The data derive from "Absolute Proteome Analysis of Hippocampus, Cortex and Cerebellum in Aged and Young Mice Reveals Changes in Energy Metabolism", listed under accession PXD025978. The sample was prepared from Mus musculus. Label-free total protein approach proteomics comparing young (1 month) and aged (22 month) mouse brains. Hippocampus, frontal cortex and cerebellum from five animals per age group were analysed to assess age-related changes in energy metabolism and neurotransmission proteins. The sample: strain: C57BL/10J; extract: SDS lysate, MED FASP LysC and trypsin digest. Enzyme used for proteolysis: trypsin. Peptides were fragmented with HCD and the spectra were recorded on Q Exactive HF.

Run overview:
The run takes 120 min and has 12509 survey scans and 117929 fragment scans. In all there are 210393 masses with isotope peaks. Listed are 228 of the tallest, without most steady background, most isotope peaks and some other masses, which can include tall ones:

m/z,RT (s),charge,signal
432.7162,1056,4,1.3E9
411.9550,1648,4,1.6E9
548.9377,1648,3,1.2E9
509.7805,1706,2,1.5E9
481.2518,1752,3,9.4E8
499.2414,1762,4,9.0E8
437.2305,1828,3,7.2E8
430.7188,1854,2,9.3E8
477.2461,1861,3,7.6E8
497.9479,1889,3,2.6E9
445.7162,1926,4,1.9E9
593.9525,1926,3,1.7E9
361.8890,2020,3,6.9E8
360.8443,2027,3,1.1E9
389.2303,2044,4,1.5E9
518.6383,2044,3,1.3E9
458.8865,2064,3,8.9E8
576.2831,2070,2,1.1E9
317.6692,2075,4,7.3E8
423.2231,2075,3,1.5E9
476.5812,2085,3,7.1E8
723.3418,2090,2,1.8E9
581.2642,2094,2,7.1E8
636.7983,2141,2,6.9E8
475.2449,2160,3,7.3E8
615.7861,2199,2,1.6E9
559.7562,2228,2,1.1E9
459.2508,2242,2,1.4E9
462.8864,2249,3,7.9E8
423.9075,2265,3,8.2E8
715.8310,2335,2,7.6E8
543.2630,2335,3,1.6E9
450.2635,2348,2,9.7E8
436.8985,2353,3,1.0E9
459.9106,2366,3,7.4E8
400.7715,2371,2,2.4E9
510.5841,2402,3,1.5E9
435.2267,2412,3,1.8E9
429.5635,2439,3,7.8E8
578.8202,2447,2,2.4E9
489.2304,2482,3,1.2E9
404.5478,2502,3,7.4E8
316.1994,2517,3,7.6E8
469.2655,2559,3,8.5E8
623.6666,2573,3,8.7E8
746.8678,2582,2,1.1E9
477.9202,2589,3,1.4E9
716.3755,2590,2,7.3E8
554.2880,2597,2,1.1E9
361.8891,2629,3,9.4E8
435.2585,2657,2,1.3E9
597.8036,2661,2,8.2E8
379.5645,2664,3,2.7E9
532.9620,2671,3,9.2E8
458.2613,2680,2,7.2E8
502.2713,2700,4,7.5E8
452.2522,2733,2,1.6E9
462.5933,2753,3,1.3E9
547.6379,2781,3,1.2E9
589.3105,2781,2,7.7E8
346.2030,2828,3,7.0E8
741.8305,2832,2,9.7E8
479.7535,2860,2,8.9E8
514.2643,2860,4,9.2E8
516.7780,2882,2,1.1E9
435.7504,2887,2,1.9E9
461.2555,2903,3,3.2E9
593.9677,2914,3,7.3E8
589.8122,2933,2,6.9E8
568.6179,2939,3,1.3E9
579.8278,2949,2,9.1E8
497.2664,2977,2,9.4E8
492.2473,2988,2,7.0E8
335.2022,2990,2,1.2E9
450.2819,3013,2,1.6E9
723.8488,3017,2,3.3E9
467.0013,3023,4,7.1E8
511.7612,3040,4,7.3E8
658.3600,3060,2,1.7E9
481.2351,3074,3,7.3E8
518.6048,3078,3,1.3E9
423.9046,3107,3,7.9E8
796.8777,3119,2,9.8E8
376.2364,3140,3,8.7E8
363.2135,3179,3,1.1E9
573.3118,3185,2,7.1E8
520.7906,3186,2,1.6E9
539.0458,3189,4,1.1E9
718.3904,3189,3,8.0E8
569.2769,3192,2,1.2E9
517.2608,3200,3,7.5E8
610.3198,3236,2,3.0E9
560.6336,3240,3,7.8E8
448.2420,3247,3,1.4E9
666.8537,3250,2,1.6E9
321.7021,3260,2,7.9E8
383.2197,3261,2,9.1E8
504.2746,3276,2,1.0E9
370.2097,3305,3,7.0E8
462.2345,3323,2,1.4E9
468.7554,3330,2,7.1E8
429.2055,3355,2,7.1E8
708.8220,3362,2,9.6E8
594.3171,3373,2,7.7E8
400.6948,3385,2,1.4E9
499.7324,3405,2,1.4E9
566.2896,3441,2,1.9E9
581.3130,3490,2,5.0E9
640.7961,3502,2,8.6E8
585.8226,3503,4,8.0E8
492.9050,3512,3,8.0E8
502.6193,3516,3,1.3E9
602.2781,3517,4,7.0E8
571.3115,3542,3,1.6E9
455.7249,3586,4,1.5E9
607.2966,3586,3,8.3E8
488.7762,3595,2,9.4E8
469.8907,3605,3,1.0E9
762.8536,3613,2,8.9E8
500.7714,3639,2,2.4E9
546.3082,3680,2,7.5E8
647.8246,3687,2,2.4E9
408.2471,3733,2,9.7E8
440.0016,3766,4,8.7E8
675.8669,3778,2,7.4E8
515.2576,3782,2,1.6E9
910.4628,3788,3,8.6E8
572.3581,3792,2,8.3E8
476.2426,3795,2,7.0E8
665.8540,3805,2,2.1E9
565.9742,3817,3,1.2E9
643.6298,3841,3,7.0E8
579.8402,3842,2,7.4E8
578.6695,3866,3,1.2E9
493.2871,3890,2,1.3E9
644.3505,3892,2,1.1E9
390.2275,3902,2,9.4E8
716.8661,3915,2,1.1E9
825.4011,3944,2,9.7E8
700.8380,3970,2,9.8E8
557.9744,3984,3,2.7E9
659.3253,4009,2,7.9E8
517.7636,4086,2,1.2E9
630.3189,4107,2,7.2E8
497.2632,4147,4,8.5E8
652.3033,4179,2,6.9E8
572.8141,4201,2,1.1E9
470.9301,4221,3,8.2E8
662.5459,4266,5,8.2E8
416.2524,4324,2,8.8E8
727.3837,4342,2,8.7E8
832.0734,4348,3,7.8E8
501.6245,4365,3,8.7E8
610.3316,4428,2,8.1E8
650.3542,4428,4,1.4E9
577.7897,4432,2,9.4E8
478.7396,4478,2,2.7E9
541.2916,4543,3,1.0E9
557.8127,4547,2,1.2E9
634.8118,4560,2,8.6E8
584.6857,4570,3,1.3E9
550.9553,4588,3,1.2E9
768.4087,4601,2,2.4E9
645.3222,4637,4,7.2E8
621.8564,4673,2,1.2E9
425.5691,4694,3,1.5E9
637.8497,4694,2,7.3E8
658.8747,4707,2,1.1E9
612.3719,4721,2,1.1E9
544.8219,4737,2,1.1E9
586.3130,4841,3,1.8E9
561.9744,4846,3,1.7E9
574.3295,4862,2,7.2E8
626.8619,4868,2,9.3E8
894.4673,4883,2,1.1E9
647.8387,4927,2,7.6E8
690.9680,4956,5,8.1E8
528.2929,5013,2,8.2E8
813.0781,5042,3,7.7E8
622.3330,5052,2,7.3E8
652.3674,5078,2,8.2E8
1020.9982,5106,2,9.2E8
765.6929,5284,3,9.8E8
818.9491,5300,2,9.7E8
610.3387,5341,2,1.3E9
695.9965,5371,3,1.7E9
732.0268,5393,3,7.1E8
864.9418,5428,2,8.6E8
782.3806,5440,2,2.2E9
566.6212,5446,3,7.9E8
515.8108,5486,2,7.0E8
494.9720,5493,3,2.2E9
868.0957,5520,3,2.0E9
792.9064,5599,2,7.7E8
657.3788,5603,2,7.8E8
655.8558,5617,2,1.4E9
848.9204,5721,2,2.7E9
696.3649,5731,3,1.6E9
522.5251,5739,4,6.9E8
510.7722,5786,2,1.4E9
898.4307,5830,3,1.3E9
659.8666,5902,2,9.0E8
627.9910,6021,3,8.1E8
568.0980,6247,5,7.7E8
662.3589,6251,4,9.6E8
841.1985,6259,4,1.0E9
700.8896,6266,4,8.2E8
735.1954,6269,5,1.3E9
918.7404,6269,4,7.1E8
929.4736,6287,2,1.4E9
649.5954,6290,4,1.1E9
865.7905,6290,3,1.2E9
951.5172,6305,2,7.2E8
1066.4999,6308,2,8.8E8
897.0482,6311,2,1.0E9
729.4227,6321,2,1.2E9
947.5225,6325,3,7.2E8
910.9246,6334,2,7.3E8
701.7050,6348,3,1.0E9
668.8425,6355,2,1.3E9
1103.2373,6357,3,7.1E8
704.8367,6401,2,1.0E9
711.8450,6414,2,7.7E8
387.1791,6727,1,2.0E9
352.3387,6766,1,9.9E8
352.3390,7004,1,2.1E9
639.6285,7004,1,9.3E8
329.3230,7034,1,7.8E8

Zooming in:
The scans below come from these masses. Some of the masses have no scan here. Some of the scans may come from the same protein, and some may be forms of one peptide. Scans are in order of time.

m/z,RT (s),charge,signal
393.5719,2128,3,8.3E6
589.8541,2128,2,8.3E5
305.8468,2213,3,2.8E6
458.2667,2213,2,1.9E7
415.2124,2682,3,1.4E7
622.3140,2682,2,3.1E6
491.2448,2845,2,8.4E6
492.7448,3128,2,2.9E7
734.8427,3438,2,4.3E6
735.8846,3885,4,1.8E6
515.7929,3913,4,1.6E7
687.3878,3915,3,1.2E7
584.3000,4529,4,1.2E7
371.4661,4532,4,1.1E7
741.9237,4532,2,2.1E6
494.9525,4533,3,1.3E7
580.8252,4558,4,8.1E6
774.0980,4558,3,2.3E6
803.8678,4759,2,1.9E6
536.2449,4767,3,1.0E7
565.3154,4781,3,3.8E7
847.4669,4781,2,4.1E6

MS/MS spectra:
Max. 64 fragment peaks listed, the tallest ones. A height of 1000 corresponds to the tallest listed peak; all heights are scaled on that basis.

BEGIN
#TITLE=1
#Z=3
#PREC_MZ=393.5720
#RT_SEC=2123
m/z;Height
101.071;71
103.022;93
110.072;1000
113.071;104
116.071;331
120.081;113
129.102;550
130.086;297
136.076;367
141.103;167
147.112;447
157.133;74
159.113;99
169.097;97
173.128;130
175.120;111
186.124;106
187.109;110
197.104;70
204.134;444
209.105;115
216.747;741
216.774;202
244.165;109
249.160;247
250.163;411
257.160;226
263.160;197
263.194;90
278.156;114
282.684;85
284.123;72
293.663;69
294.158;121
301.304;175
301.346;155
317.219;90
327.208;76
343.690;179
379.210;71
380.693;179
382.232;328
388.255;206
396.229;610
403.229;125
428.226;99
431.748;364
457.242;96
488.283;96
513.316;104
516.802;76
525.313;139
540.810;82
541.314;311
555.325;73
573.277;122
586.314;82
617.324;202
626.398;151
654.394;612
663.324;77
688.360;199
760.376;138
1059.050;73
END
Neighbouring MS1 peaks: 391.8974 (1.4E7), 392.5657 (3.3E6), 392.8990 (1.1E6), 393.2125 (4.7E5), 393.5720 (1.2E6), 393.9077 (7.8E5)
Suggested sequence: AAREILHAIGK (99%)
From: Amine oxidase [flavin-containing] B (Maob, Q8BW75)
Fragment ions:
110.072 → imm. H
654.394 → b6+
396.229 → b7++
129.102 → y1-H2O+
147.112 → y1+
204.134 → y2+
431.748 → b8++
541.314 → b5+
130.086 → y1-NH3+
388.255 → y4+
263.160 → y5++
626.398 → a6+
525.313 → y5+
209.105 → internal HA
187.109 → y2-NH3+
186.124 → y2-H2O+
513.316 → a5+
428.226 → b4+
159.113 → y3++
317.219 → y3+
516.802 → b10++
379.210 → internal HAIG

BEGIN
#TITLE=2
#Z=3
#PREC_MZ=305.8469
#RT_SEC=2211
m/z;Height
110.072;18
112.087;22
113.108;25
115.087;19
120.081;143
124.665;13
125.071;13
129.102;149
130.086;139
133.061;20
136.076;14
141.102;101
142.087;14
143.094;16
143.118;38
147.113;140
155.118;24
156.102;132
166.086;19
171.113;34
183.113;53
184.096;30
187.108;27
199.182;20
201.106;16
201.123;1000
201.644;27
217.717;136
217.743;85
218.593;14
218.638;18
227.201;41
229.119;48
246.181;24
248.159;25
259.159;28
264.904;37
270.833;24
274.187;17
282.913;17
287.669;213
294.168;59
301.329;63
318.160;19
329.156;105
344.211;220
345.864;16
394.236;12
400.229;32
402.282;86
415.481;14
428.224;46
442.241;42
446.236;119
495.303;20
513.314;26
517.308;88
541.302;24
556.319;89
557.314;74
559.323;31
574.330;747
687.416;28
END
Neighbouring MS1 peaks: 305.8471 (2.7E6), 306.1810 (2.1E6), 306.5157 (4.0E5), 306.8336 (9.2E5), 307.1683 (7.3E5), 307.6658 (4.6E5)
Suggested sequence: DILGDRVK (99%)
From: Amine oxidase [flavin-containing] B (Maob, Q8BW75)
Fragment ions:
201.123 → a2+
574.330 → y5+
344.211 → y6++
287.669 → y5++
129.102 → y1-H2O+
147.113 → y1+
130.086 → y1-NH3+
329.156 → internal GDR
556.319 → y5-H2O+
517.308 → y4+
402.282 → y3+
229.119 → b2+
428.224 → internal GDRV
442.241 → internal LGDR
143.118 → internal LG-CO
171.113 → internal LG
687.416 → y6+
259.159 → y4++
201.644 → y3++
246.181 → y2+
112.087 → imm. R-NH3

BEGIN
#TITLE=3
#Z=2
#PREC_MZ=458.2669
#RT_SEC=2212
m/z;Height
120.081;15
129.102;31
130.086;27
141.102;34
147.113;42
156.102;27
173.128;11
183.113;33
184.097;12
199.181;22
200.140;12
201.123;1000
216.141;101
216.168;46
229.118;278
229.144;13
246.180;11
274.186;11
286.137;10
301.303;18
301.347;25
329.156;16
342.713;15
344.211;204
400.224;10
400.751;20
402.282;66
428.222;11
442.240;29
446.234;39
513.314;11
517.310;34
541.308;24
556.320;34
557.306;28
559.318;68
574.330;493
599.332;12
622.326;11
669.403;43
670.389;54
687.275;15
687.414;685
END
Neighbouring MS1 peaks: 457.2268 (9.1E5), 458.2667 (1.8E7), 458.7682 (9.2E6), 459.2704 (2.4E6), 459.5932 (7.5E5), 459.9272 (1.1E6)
The same neutral mass as scan 2, at another charge and at about the same time. The peaks in common include that scan's b2+, y1+, y2+, y3+, y4+, y5+, y6+ and y6++.
Suggested sequence: DILGDRVK (99%)
From: Amine oxidase [flavin-containing] B (Maob, Q8BW75)
Fragment ions:
201.123 → a2+
687.414 → y6+
574.330 → y5+
229.118 → b2+
344.211 → y6++
402.282 → y3+
670.389 → y6-NH3+
669.403 → y6-H2O+
147.113 → y1+
517.310 → y4+
556.320 → y5-H2O+
129.102 → y1-H2O+
442.240 → internal LGDR
557.306 → y5-NH3+
130.086 → y1-NH3+
400.751 → y7++
329.156 → internal GDR
246.180 → y2+
428.222 → internal GDRV
286.137 → internal LGD

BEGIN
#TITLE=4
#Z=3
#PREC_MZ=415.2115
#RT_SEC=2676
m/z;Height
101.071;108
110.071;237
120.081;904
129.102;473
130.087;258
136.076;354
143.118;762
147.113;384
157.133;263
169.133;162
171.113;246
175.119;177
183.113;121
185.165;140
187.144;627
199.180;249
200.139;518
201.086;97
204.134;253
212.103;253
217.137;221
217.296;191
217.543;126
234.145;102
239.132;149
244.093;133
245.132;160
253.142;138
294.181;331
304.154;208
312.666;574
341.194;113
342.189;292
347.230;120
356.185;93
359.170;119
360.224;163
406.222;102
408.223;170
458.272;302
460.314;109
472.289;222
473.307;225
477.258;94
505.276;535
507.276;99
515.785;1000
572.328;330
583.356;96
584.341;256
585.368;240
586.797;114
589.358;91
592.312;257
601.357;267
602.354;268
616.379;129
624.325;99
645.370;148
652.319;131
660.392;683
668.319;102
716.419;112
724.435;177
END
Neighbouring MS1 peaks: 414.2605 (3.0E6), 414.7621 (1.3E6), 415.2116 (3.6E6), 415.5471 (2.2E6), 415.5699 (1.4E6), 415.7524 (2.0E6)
Suggested sequence: ANRYFSPNFK (99%)
From: Phosphatidylinositol 3,4,5-trisphosphate 3-phosphatase and dual-specificity protein phosphatase PTEN (Pten, O08586)
Fragment ions:
120.081 → imm. F
505.276 → y4+
129.102 → y1-H2O+
147.113 → y1+
136.076 → imm. Y
294.181 → y2+
342.189 → b3+
130.087 → y1-NH3+
592.312 → y5+
408.223 → y3+
253.142 → y4++
652.319 → b5+
359.170 → internal PNF
586.797 → y9++
624.325 → a5+
Likely also present: AVAEILSK/2 at m/z 415.75, with b2+ 171.113, y2+ 234.145, y3+ 347.230, y4+ 460.314, y5+ 589.358, y6+ 660.392

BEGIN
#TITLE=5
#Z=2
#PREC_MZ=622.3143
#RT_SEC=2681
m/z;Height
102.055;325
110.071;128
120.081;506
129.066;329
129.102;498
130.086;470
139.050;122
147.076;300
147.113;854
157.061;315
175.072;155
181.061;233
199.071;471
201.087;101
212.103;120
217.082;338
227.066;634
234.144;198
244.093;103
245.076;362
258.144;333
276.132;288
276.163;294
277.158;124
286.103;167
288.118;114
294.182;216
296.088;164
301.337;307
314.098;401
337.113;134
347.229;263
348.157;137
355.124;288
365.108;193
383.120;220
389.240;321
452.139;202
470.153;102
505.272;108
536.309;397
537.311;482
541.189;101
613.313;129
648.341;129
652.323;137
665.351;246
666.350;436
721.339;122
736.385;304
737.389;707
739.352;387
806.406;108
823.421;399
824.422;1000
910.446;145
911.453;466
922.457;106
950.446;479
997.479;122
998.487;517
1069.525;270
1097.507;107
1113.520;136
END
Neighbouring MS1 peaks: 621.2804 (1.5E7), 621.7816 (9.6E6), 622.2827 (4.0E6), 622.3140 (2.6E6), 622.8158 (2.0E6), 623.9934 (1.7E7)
Same neutral mass as scan 4, at another charge and at about the same time. Recurring here: scan 4's b5+, y1+, y2+ and y4+.
Suggested sequence: ANRYFSPNFK (90%)
From: Phosphatidylinositol 3,4,5-trisphosphate 3-phosphatase and dual-specificity protein phosphatase PTEN (Pten, O08586)
Fragment ions:
147.113 → y1+
120.081 → imm. F
129.102 → y1-H2O+
950.446 → b8+
130.086 → y1-NH3+
739.352 → b6+
1069.525 → a9+
294.182 → y2+
652.323 → b5+
613.313 → parent-H2O++
277.158 → y2-NH3+
721.339 → b6-H2O+
505.272 → y4+
1097.507 → b9+
922.457 → a8+
Likely also present: EDSSSAEFLEK/2 at m/z 621.28, with b2+ 245.076, y3+ 389.240, y4+ 536.309, y5+ 665.351, y6+ 736.385, y7+ 823.421, y8+ 910.446, y9+ 997.479

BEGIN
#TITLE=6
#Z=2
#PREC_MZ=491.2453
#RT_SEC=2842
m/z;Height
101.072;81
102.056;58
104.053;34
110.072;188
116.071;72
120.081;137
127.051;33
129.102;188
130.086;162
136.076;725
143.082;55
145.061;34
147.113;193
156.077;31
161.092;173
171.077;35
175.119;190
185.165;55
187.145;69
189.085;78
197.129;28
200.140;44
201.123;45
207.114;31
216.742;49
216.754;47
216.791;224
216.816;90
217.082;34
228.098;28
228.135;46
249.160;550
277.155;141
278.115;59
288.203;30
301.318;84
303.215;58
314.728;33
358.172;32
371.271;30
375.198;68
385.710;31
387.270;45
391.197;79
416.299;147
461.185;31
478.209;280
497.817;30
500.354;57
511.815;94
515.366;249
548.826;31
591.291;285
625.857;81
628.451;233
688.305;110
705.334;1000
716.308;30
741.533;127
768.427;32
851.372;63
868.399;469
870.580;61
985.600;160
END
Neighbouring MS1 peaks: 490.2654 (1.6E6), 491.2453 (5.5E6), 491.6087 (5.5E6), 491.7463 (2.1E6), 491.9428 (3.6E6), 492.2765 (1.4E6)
Suggested sequence: IYNLCAER (99%)
From: Phosphatidylinositol 3,4,5-trisphosphate 3-phosphatase and dual-specificity protein phosphatase PTEN (Pten, O08586)
Fragment ions:
705.334 → y6+
136.076 → imm. Y
249.160 → a2+
868.399 → y7+
591.291 → y5+
478.209 → y4+
175.119 → y1+
277.155 → b2+
688.305 → y6-NH3+
391.197 → b3+
375.198 → y3+
851.372 → y7-NH3+
278.115 → internal YN
102.056 → imm. E
228.135 → internal NL
200.140 → internal NL-CO
358.172 → y3-NH3+
461.185 → y4-NH3+
Likely also present: TSGNQDEILVIRK/3 at m/z 491.61, with y1+ 147.113, b2+ 189.085, y2+ 303.215, y3+ 416.299, y4+ 515.366, y5+ 628.451, y6+ 741.533, y7+ 870.580, y8+ 985.600

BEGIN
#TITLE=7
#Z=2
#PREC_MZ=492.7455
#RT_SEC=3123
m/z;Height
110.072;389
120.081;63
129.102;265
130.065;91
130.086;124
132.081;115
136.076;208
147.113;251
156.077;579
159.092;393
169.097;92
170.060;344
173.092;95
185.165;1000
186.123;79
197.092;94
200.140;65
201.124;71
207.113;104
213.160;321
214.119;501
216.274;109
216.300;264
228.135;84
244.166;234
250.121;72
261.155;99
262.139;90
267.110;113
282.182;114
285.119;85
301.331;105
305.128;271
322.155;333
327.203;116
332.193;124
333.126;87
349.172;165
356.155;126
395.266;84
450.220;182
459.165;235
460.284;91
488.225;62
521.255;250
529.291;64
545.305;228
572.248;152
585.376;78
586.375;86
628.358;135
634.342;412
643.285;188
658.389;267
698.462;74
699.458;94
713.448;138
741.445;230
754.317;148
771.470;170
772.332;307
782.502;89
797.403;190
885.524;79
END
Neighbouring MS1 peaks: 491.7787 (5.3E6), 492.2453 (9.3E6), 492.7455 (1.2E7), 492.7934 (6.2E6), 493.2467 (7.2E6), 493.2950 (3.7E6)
Suggested sequence: LVEALCAEH (99%)
From: Small ribosomal subunit protein eS12 (Rps12, P63323)
Fragment ions:
185.165 → a2+
156.077 → y1+
110.072 → imm. H
213.160 → b2+
772.332 → y7+
459.165 → y4+
643.285 → y6+
572.248 → y5+
754.317 → y7-H2O+
356.155 → y3+
267.110 → y2-H2O+
285.119 → y2+

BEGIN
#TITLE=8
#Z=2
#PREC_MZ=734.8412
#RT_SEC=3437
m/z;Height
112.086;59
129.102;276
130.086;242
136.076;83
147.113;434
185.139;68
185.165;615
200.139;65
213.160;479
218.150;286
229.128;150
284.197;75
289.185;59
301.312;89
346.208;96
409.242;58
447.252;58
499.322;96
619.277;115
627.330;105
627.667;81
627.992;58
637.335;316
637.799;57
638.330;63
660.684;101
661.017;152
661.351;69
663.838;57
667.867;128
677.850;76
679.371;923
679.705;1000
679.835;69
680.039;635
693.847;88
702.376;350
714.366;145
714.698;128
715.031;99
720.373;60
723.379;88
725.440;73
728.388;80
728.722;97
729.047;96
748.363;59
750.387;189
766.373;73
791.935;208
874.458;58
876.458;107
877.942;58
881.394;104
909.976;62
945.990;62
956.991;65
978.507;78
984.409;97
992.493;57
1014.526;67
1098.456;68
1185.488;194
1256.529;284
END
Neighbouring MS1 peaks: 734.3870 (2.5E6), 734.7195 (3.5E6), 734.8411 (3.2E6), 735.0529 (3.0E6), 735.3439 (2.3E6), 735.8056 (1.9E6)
Suggested sequence: VLASNCDEPMYVK (99%)
From: Small ribosomal subunit protein eS12 (Rps12, P63323)
Fragment ions:
185.165 → a2+
213.160 → b2+
147.113 → y1+
637.335 → y5+
1256.529 → y11+
129.102 → y1-H2O+
130.086 → y1-NH3+
1185.488 → y10+
881.394 → y7+
984.409 → y8+
136.076 → imm. Y
284.197 → b3+
766.373 → y6+
1098.456 → y9+
748.363 → y6-H2O+
409.242 → y3+

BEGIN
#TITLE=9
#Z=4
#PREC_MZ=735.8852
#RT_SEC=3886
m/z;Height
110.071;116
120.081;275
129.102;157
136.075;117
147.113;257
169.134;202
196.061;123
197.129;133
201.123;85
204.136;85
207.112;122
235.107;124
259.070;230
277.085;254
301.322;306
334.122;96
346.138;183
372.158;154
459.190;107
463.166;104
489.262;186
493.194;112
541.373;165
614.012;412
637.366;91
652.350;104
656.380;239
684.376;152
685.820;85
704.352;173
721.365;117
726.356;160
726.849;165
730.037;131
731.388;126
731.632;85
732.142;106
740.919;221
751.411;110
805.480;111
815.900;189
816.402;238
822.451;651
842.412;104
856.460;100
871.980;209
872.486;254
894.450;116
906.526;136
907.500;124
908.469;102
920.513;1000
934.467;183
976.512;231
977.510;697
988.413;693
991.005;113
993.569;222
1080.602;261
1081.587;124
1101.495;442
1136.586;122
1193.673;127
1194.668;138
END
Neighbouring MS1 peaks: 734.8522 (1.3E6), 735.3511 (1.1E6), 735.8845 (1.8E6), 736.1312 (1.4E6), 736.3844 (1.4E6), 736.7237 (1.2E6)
Suggested sequence: RAWNTEDDLPVYLARPGSAAQTPRQK (90%)
From: Dihydropyrimidinase-related protein 1 (Crmp1, Q6P1J1)
Fragment ions:
920.513 → y17++
988.413 → b8+
822.451 → y15++
1101.495 → b9+
614.012 → y17+++
147.113 → y1+
872.486 → y16++ isotope
740.919 → y14++
871.980 → y16++
129.102 → y1-H2O+
684.376 → y13++
136.075 → imm. Y
731.632 → parent-NH3++++

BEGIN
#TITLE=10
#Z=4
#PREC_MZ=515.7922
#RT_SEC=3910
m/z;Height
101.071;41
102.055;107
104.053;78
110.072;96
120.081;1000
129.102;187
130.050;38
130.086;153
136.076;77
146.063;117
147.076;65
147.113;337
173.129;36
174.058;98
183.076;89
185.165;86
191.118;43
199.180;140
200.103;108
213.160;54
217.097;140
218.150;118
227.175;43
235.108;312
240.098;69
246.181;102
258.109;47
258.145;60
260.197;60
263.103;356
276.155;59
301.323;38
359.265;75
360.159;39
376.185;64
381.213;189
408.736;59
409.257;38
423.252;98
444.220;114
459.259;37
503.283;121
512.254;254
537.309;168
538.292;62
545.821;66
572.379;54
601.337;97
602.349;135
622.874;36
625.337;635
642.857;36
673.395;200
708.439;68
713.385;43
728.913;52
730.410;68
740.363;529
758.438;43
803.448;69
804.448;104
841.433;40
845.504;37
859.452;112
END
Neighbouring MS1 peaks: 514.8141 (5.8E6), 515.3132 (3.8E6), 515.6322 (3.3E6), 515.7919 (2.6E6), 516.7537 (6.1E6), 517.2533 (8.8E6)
Suggested sequence: LERPVIHIDQTGENVIVK (99%)
From: Amine oxidase [flavin-containing] B (Maob, Q8BW75)
Fragment ions:
147.113 → y1+
129.102 → y1-H2O+
537.309 → b9++
130.086 → y1-NH3+
102.055 → imm. E
246.181 → y2+
423.252 → b7++
601.337 → b10++
110.072 → imm. H
359.265 → y3+
708.439 → b6+
572.379 → y5+
758.438 → y7+
191.118 → b3-H2O++
101.071 → imm. Q
845.504 → b7+
642.857 → b11-H2O++

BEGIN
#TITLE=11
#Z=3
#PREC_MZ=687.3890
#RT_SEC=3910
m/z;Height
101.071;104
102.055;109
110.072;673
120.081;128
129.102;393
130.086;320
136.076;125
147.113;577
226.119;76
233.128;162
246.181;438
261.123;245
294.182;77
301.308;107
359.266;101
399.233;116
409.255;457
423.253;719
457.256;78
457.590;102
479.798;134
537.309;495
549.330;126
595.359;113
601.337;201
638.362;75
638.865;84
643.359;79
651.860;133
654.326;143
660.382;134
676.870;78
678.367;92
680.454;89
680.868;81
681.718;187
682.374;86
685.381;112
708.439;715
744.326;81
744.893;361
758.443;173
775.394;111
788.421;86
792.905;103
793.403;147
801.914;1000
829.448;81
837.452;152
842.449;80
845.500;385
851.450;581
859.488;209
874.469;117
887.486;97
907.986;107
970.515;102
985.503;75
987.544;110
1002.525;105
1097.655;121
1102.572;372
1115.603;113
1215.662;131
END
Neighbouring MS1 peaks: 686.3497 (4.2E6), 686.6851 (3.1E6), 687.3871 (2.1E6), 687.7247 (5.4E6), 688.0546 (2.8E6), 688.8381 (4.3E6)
Same neutral mass as scan 10, at another charge and at about the same time. Shared peaks include that scan's b7+, b7++, b9++, b10++, y1+, y2+, y3+ and y7+.
Suggested sequence: LERPVIHIDQTGENVIVK (99%)
From: Amine oxidase [flavin-containing] B (Maob, Q8BW75)
Fragment ions:
801.914 → b14++
423.253 → b7++
708.439 → b6+
110.072 → imm. H
851.450 → b15++
147.113 → y1+
537.309 → b9++
246.181 → y2+
129.102 → y1-H2O+
845.500 → b7+
1102.572 → y10+
744.893 → b13++
130.086 → y1-NH3+
859.488 → y8+
601.337 → b10++
681.718 → parent-NH3+++
758.443 → y7+
793.403 → b14-NH3++
479.798 → b8++
651.860 → b11++
1215.662 → y11+
399.233 → b3+
595.359 → b5+
987.544 → y9+
102.055 → imm. E
907.986 → b16++
101.071 → imm. Q
792.905 → b14-H2O++
970.515 → y9-NH3+
359.266 → y3+

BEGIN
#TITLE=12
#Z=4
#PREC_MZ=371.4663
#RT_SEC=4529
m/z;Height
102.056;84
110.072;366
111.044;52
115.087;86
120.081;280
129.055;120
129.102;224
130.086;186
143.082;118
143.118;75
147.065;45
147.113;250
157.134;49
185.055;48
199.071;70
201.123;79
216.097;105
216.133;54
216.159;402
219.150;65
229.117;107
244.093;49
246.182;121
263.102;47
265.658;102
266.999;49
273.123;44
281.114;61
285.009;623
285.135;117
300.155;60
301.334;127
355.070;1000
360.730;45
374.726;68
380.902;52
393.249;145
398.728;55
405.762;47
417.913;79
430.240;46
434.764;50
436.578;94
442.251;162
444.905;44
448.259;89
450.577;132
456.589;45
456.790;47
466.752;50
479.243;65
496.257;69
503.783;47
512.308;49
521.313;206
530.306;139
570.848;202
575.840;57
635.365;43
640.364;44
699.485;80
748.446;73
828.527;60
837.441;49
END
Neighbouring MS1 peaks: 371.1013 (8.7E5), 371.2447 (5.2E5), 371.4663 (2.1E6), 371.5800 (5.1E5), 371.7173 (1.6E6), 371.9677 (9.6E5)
Suggested sequence: VNEVERLIHFVK (99%)
From: Amine oxidase [flavin-containing] B (Maob, Q8BW75)
Fragment ions:
110.072 → imm. H
120.081 → imm. F
147.113 → y1+
129.102 → y1-H2O+
521.313 → y8++
570.848 → y9++
130.086 → y1-NH3+
393.249 → y3+
530.306 → y4+
246.182 → y2+
265.658 → y4++
102.056 → imm. E
380.902 → y9+++
512.308 → y8-H2O++
456.790 → y7++
635.365 → y10++

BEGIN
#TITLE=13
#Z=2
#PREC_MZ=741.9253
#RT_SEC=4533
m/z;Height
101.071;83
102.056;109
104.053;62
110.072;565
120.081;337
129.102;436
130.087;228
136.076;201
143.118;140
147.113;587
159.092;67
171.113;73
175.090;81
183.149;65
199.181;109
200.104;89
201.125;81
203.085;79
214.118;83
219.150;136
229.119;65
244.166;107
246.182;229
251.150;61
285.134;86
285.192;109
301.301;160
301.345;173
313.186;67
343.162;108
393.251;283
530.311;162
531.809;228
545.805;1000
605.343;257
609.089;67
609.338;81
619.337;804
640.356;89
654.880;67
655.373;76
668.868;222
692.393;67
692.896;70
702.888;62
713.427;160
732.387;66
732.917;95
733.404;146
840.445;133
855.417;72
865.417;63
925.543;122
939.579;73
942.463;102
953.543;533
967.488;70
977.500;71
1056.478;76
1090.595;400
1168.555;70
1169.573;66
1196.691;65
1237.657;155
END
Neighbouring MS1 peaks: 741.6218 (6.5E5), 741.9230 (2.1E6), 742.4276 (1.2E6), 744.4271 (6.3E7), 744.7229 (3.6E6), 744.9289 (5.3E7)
Same neutral mass as scan 12, at another charge and at about the same time. Shared peaks include that scan's y1+, y2+, y3+ and y4+.
Suggested sequence: VNEVERLIHFVK (99%)
From: Amine oxidase [flavin-containing] B (Maob, Q8BW75)
Fragment ions:
545.805 → b9++
619.337 → b10++
147.113 → y1+
110.072 → imm. H
953.543 → b8+
129.102 → y1-H2O+
1090.595 → b9+
120.081 → imm. F
393.251 → y3+
246.182 → y2+
130.087 → y1-NH3+
668.868 → b11++
530.311 → y4+
1237.657 → b10+
733.404 → parent-NH3++
925.543 → a8+
102.056 → imm. E
343.162 → b3+
732.917 → parent-H2O++
285.134 → internal HF
214.118 → b2+
201.125 → internal EV-CO
692.896 → y11++ isotope
692.393 → y11++
229.119 → internal EV
251.150 → internal IH

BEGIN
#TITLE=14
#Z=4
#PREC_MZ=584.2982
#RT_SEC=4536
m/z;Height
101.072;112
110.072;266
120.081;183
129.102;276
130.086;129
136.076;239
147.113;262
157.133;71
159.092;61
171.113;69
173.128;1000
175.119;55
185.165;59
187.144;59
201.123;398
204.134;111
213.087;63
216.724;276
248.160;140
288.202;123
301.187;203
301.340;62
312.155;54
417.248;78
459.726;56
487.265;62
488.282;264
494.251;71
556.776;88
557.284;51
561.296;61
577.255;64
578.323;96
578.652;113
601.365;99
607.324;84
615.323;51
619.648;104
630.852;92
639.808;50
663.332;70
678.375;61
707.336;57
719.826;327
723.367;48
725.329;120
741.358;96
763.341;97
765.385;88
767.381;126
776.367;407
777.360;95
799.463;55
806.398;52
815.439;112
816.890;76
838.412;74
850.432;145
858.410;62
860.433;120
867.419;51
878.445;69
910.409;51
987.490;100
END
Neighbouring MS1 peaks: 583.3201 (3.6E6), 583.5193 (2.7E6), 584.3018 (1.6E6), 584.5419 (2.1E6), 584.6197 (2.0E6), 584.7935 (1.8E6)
Suggested sequence: unassigned

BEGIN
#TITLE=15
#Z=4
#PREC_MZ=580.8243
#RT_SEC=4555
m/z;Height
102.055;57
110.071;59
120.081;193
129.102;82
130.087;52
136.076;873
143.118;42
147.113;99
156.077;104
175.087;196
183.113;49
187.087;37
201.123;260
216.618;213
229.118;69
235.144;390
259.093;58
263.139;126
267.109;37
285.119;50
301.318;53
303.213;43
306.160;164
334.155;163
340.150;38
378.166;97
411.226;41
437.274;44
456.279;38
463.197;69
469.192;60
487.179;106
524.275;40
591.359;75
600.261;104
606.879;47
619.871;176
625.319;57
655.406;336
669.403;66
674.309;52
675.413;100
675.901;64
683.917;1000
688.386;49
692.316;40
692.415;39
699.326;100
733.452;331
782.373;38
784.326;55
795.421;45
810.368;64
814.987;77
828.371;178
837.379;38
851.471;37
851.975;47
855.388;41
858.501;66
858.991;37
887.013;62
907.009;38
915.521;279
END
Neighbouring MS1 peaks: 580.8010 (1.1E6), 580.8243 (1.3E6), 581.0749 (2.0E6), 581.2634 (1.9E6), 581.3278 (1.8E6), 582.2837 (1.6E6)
Suggested sequence: YVDLGGSYVGPTQNRILRLAK (99%)
From: Amine oxidase [flavin-containing] B (Maob, Q8BW75)
Fragment ions:
683.917 → y12++
136.076 → imm. Y
235.144 → a2+
655.406 → y11++
733.452 → y13++
915.521 → y17++
201.123 → y2-NH3+
263.139 → b2+
147.113 → y1+
378.166 → b3+
129.102 → y1-H2O+
814.987 → y14++
229.118 → internal DL
858.501 → y15++
887.013 → y16++
130.087 → y1-NH3+
674.309 → b7-H2O+
606.879 → y10++
437.274 → y11+++
855.388 → b8+
456.279 → y12+++
837.379 → b8-H2O+
907.009 → y17-NH3++

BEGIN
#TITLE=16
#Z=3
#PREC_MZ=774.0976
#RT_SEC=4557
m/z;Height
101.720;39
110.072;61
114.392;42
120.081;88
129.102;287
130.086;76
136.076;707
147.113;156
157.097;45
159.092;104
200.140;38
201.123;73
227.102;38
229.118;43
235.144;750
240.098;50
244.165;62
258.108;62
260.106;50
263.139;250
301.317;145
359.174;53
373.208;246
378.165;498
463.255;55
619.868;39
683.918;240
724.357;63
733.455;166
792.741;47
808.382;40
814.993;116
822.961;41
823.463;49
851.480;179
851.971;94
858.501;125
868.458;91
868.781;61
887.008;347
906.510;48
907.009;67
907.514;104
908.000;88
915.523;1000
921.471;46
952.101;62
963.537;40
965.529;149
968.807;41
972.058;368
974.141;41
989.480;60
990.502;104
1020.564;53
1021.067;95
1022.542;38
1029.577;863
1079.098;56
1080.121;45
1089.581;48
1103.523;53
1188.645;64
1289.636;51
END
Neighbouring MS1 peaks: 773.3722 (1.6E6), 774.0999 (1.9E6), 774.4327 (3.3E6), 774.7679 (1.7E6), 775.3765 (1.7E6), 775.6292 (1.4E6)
The same neutral mass as scan 15, in a different charge state and at about the same time. The peaks in common include that scan's b2+, b3+, y1+, y12++, y13++, y15++, y16++ and y17++.
Suggested sequence: YVDLGGSYVGPTQNRILRLAK (99%)
From: Amine oxidase [flavin-containing] B (Maob, Q8BW75)
Fragment ions:
915.523 → y17++
1029.577 → y19++
235.144 → a2+
136.076 → imm. Y
378.165 → b3+
972.058 → y18++
887.008 → y16++
129.102 → y1-H2O+
263.139 → b2+
683.918 → y12++
733.455 → y13++
147.113 → y1+
858.501 → y15++
907.514 → y17-NH3++ isotope
1021.067 → y19-NH3++
130.086 → y1-NH3+
201.123 → y2-NH3+
907.009 → y17-NH3++
1020.564 → y19-H2O++
906.510 → y17-H2O++
157.097 → internal VG
229.118 → internal DL
200.140 → y2-H2O+

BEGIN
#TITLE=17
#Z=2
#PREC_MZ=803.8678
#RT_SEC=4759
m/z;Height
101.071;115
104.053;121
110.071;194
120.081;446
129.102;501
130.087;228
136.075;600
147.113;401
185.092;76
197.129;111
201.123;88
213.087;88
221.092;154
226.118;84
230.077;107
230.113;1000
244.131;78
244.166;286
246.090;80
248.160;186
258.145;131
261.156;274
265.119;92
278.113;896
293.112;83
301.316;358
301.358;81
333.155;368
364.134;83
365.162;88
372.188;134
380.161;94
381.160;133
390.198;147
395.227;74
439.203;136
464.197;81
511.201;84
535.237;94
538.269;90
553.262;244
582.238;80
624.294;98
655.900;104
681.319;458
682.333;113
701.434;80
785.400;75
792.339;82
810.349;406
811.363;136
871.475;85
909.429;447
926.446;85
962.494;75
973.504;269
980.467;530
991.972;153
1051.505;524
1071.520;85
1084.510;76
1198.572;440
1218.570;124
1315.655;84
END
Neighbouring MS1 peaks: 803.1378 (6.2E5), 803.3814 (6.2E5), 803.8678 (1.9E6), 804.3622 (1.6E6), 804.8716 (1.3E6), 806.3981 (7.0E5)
Suggested sequence: YGGMFAAVEGAYENK (99%)
From: Dihydropyrimidinase-related protein 1 (Crmp1, Q6P1J1)
Fragment ions:
278.113 → b3+
136.075 → imm. Y
980.467 → y9+
1051.505 → y10+
129.102 → y1-H2O+
681.319 → y6+
909.429 → y8+
120.081 → imm. F
1198.572 → y11+
147.113 → y1+
261.156 → y2+
553.262 → y4+
130.087 → y1-NH3+
221.092 → b2+
390.198 → y3+
372.188 → y3-H2O+
104.053 → imm. M
624.294 → y5+
265.119 → internal YE-CO
293.112 → internal YE
246.090 → internal GGM
244.131 → y2-NH3+

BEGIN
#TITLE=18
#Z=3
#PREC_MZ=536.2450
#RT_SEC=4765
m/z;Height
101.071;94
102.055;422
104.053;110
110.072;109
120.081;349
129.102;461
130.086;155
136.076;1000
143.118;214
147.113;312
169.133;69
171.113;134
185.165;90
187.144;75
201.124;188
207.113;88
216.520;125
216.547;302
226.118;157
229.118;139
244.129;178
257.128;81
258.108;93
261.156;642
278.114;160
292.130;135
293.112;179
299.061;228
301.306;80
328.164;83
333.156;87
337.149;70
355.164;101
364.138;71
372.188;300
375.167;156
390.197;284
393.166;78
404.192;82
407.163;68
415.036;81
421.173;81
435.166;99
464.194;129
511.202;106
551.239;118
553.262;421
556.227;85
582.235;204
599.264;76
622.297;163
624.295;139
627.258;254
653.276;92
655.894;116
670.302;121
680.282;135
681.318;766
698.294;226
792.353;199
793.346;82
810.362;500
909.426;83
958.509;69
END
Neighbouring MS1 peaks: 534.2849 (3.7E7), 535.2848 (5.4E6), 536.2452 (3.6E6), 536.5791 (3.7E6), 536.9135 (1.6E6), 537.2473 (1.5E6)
The same neutral mass as scan 17, at another charge and at about the same time. The peaks in common include scan 17's b3+, y1+, y2+, y3+, y4+, y5+, y6+ and y8+.
Suggested sequence: YGGMFAAVEGAYENK (99%)
From: Dihydropyrimidinase-related protein 1 (Crmp1, Q6P1J1)
Fragment ions:
136.076 → imm. Y
681.318 → y6+
261.156 → y2+
810.362 → y7+
129.102 → y1-H2O+
102.055 → imm. E
553.262 → y4+
120.081 → imm. F
147.113 → y1+
372.188 → y3-H2O+
390.197 → y3+
627.258 → b6+
698.294 → b7+
143.118 → internal AV-CO
792.353 → y7-H2O+
201.124 → internal VE-CO
293.112 → internal YE
244.129 → y2-NH3+
278.114 → b3+
130.086 → y1-NH3+
229.118 → internal VE
624.295 → y5+
680.282 → b7-H2O+
292.130 → internal GAY
171.113 → internal AV
670.302 → a7+
104.053 → imm. M
258.108 → internal EGA
556.227 → b5+
909.426 → y8+
421.173 → internal EGAY
599.264 → a6+

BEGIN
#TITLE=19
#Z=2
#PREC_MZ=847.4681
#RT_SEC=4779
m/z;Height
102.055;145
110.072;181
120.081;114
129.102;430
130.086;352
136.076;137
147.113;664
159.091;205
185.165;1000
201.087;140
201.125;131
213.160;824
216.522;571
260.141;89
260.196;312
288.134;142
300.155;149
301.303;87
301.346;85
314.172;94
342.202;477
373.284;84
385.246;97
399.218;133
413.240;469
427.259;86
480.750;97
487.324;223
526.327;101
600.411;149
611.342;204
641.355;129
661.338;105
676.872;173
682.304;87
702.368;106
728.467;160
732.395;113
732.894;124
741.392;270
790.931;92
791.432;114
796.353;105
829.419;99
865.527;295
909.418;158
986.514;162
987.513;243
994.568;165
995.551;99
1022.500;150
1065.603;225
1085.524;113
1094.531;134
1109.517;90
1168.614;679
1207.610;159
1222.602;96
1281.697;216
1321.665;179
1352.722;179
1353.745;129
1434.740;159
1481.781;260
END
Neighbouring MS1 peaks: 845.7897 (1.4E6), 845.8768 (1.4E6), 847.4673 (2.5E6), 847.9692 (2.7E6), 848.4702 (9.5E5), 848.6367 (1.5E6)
Compared with scan 7, this peptide measures about 709.45 Da heavier. Recurring here: scan 7's b2+. Shifted by that mass: scan 7's y1+ to 865.527 (y7+ here), y2+ to 994.568 (y8+ here), y3+ to 1065.603 (y9+ here), y4+ to 1168.614 (y10+ here), y5+ to 1281.697 (y11+ here).
Suggested sequence: LVEALCAEHQINLIK (99%)
From: Small ribosomal subunit protein eS12 (Rps12, P63323)
Fragment ions:
185.165 → a2+
213.160 → b2+
1168.614 → y10+
147.113 → y1+
342.202 → b3+
413.240 → b4+
129.102 → y1-H2O+
130.086 → y1-NH3+
260.196 → y2+
865.527 → y7+
741.392 → y13++
1481.781 → y13+
1065.603 → y9+
487.324 → y4+
1281.697 → y11+
110.072 → imm. H
1321.665 → b12+
1352.722 → y12+
676.872 → y12++
994.568 → y8+
728.467 → y6+
1207.610 → b11+
1434.740 → b13+
300.155 → internal VEA
600.411 → y5+
102.055 → imm. E
201.087 → internal EA
1094.531 → b10+
641.355 → y11++
732.894 → y13-H2O++ isotope
791.432 → y14++ isotope
732.395 → y13-H2O++
661.338 → b12++
526.327 → b5+
829.419 → b8+
385.246 → a4+
314.172 → internal EAL
790.931 → y14++
373.284 → y3+

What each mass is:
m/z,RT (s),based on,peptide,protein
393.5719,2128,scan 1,AAREILHAIGK,Maob
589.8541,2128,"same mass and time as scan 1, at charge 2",AAREILHAIGK,Maob
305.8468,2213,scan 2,DILGDRVK,Maob
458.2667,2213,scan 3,DILGDRVK,Maob
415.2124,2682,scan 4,ANRYFSPNFK,Pten
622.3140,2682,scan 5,ANRYFSPNFK,Pten
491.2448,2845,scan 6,IYNLCAER,Pten
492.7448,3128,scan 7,LVEALCAEH,Rps12
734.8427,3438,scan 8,VLASNCDEPMYVK,Rps12
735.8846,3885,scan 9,RAWNTEDDLPVYLARPGSAAQTPRQK,Crmp1
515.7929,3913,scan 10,LERPVIHIDQTGENVIVK,Maob
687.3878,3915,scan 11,LERPVIHIDQTGENVIVK,Maob
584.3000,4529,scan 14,unknown,-
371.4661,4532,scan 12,VNEVERLIHFVK,Maob
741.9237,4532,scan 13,VNEVERLIHFVK,Maob
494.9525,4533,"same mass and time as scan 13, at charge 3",VNEVERLIHFVK,Maob
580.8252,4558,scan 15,YVDLGGSYVGPTQNRILRLAK,Maob
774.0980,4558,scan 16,YVDLGGSYVGPTQNRILRLAK,Maob
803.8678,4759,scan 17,YGGMFAAVEGAYENK,Crmp1
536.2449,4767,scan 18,YGGMFAAVEGAYENK,Crmp1
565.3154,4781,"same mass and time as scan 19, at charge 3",LVEALCAEHQINLIK,Rps12
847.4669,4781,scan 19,LVEALCAEHQINLIK,Rps12

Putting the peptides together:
- Scans 1, 2, 3, 10, 11, 12, 13, 15 and 16: 5 peptides of Amine oxidase [flavin-containing] B (Maob, Q8BW75). These scans cover residues 53-73, 82-93, 223-248 and 446-456 of its 520 residues.
- Scans 4, 5 and 6: 2 peptides of Phosphatidylinositol 3,4,5-trisphosphate 3-phosphatase and dual-specificity protein phosphatase PTEN (Pten, O08586). These scans cover residues 67-74 and 333-342 of its 403 residues.
- Scans 7, 8 and 19: 3 peptides of Small ribosomal subunit protein eS12 (Rps12, P63323). These scans cover residues 51-78 of its 132 residues.
- Scans 9, 17 and 18: 2 peptides of Dihydropyrimidinase-related protein 1 (Crmp1, Q6P1J1). These scans cover residues 6-46 of its 686 residues.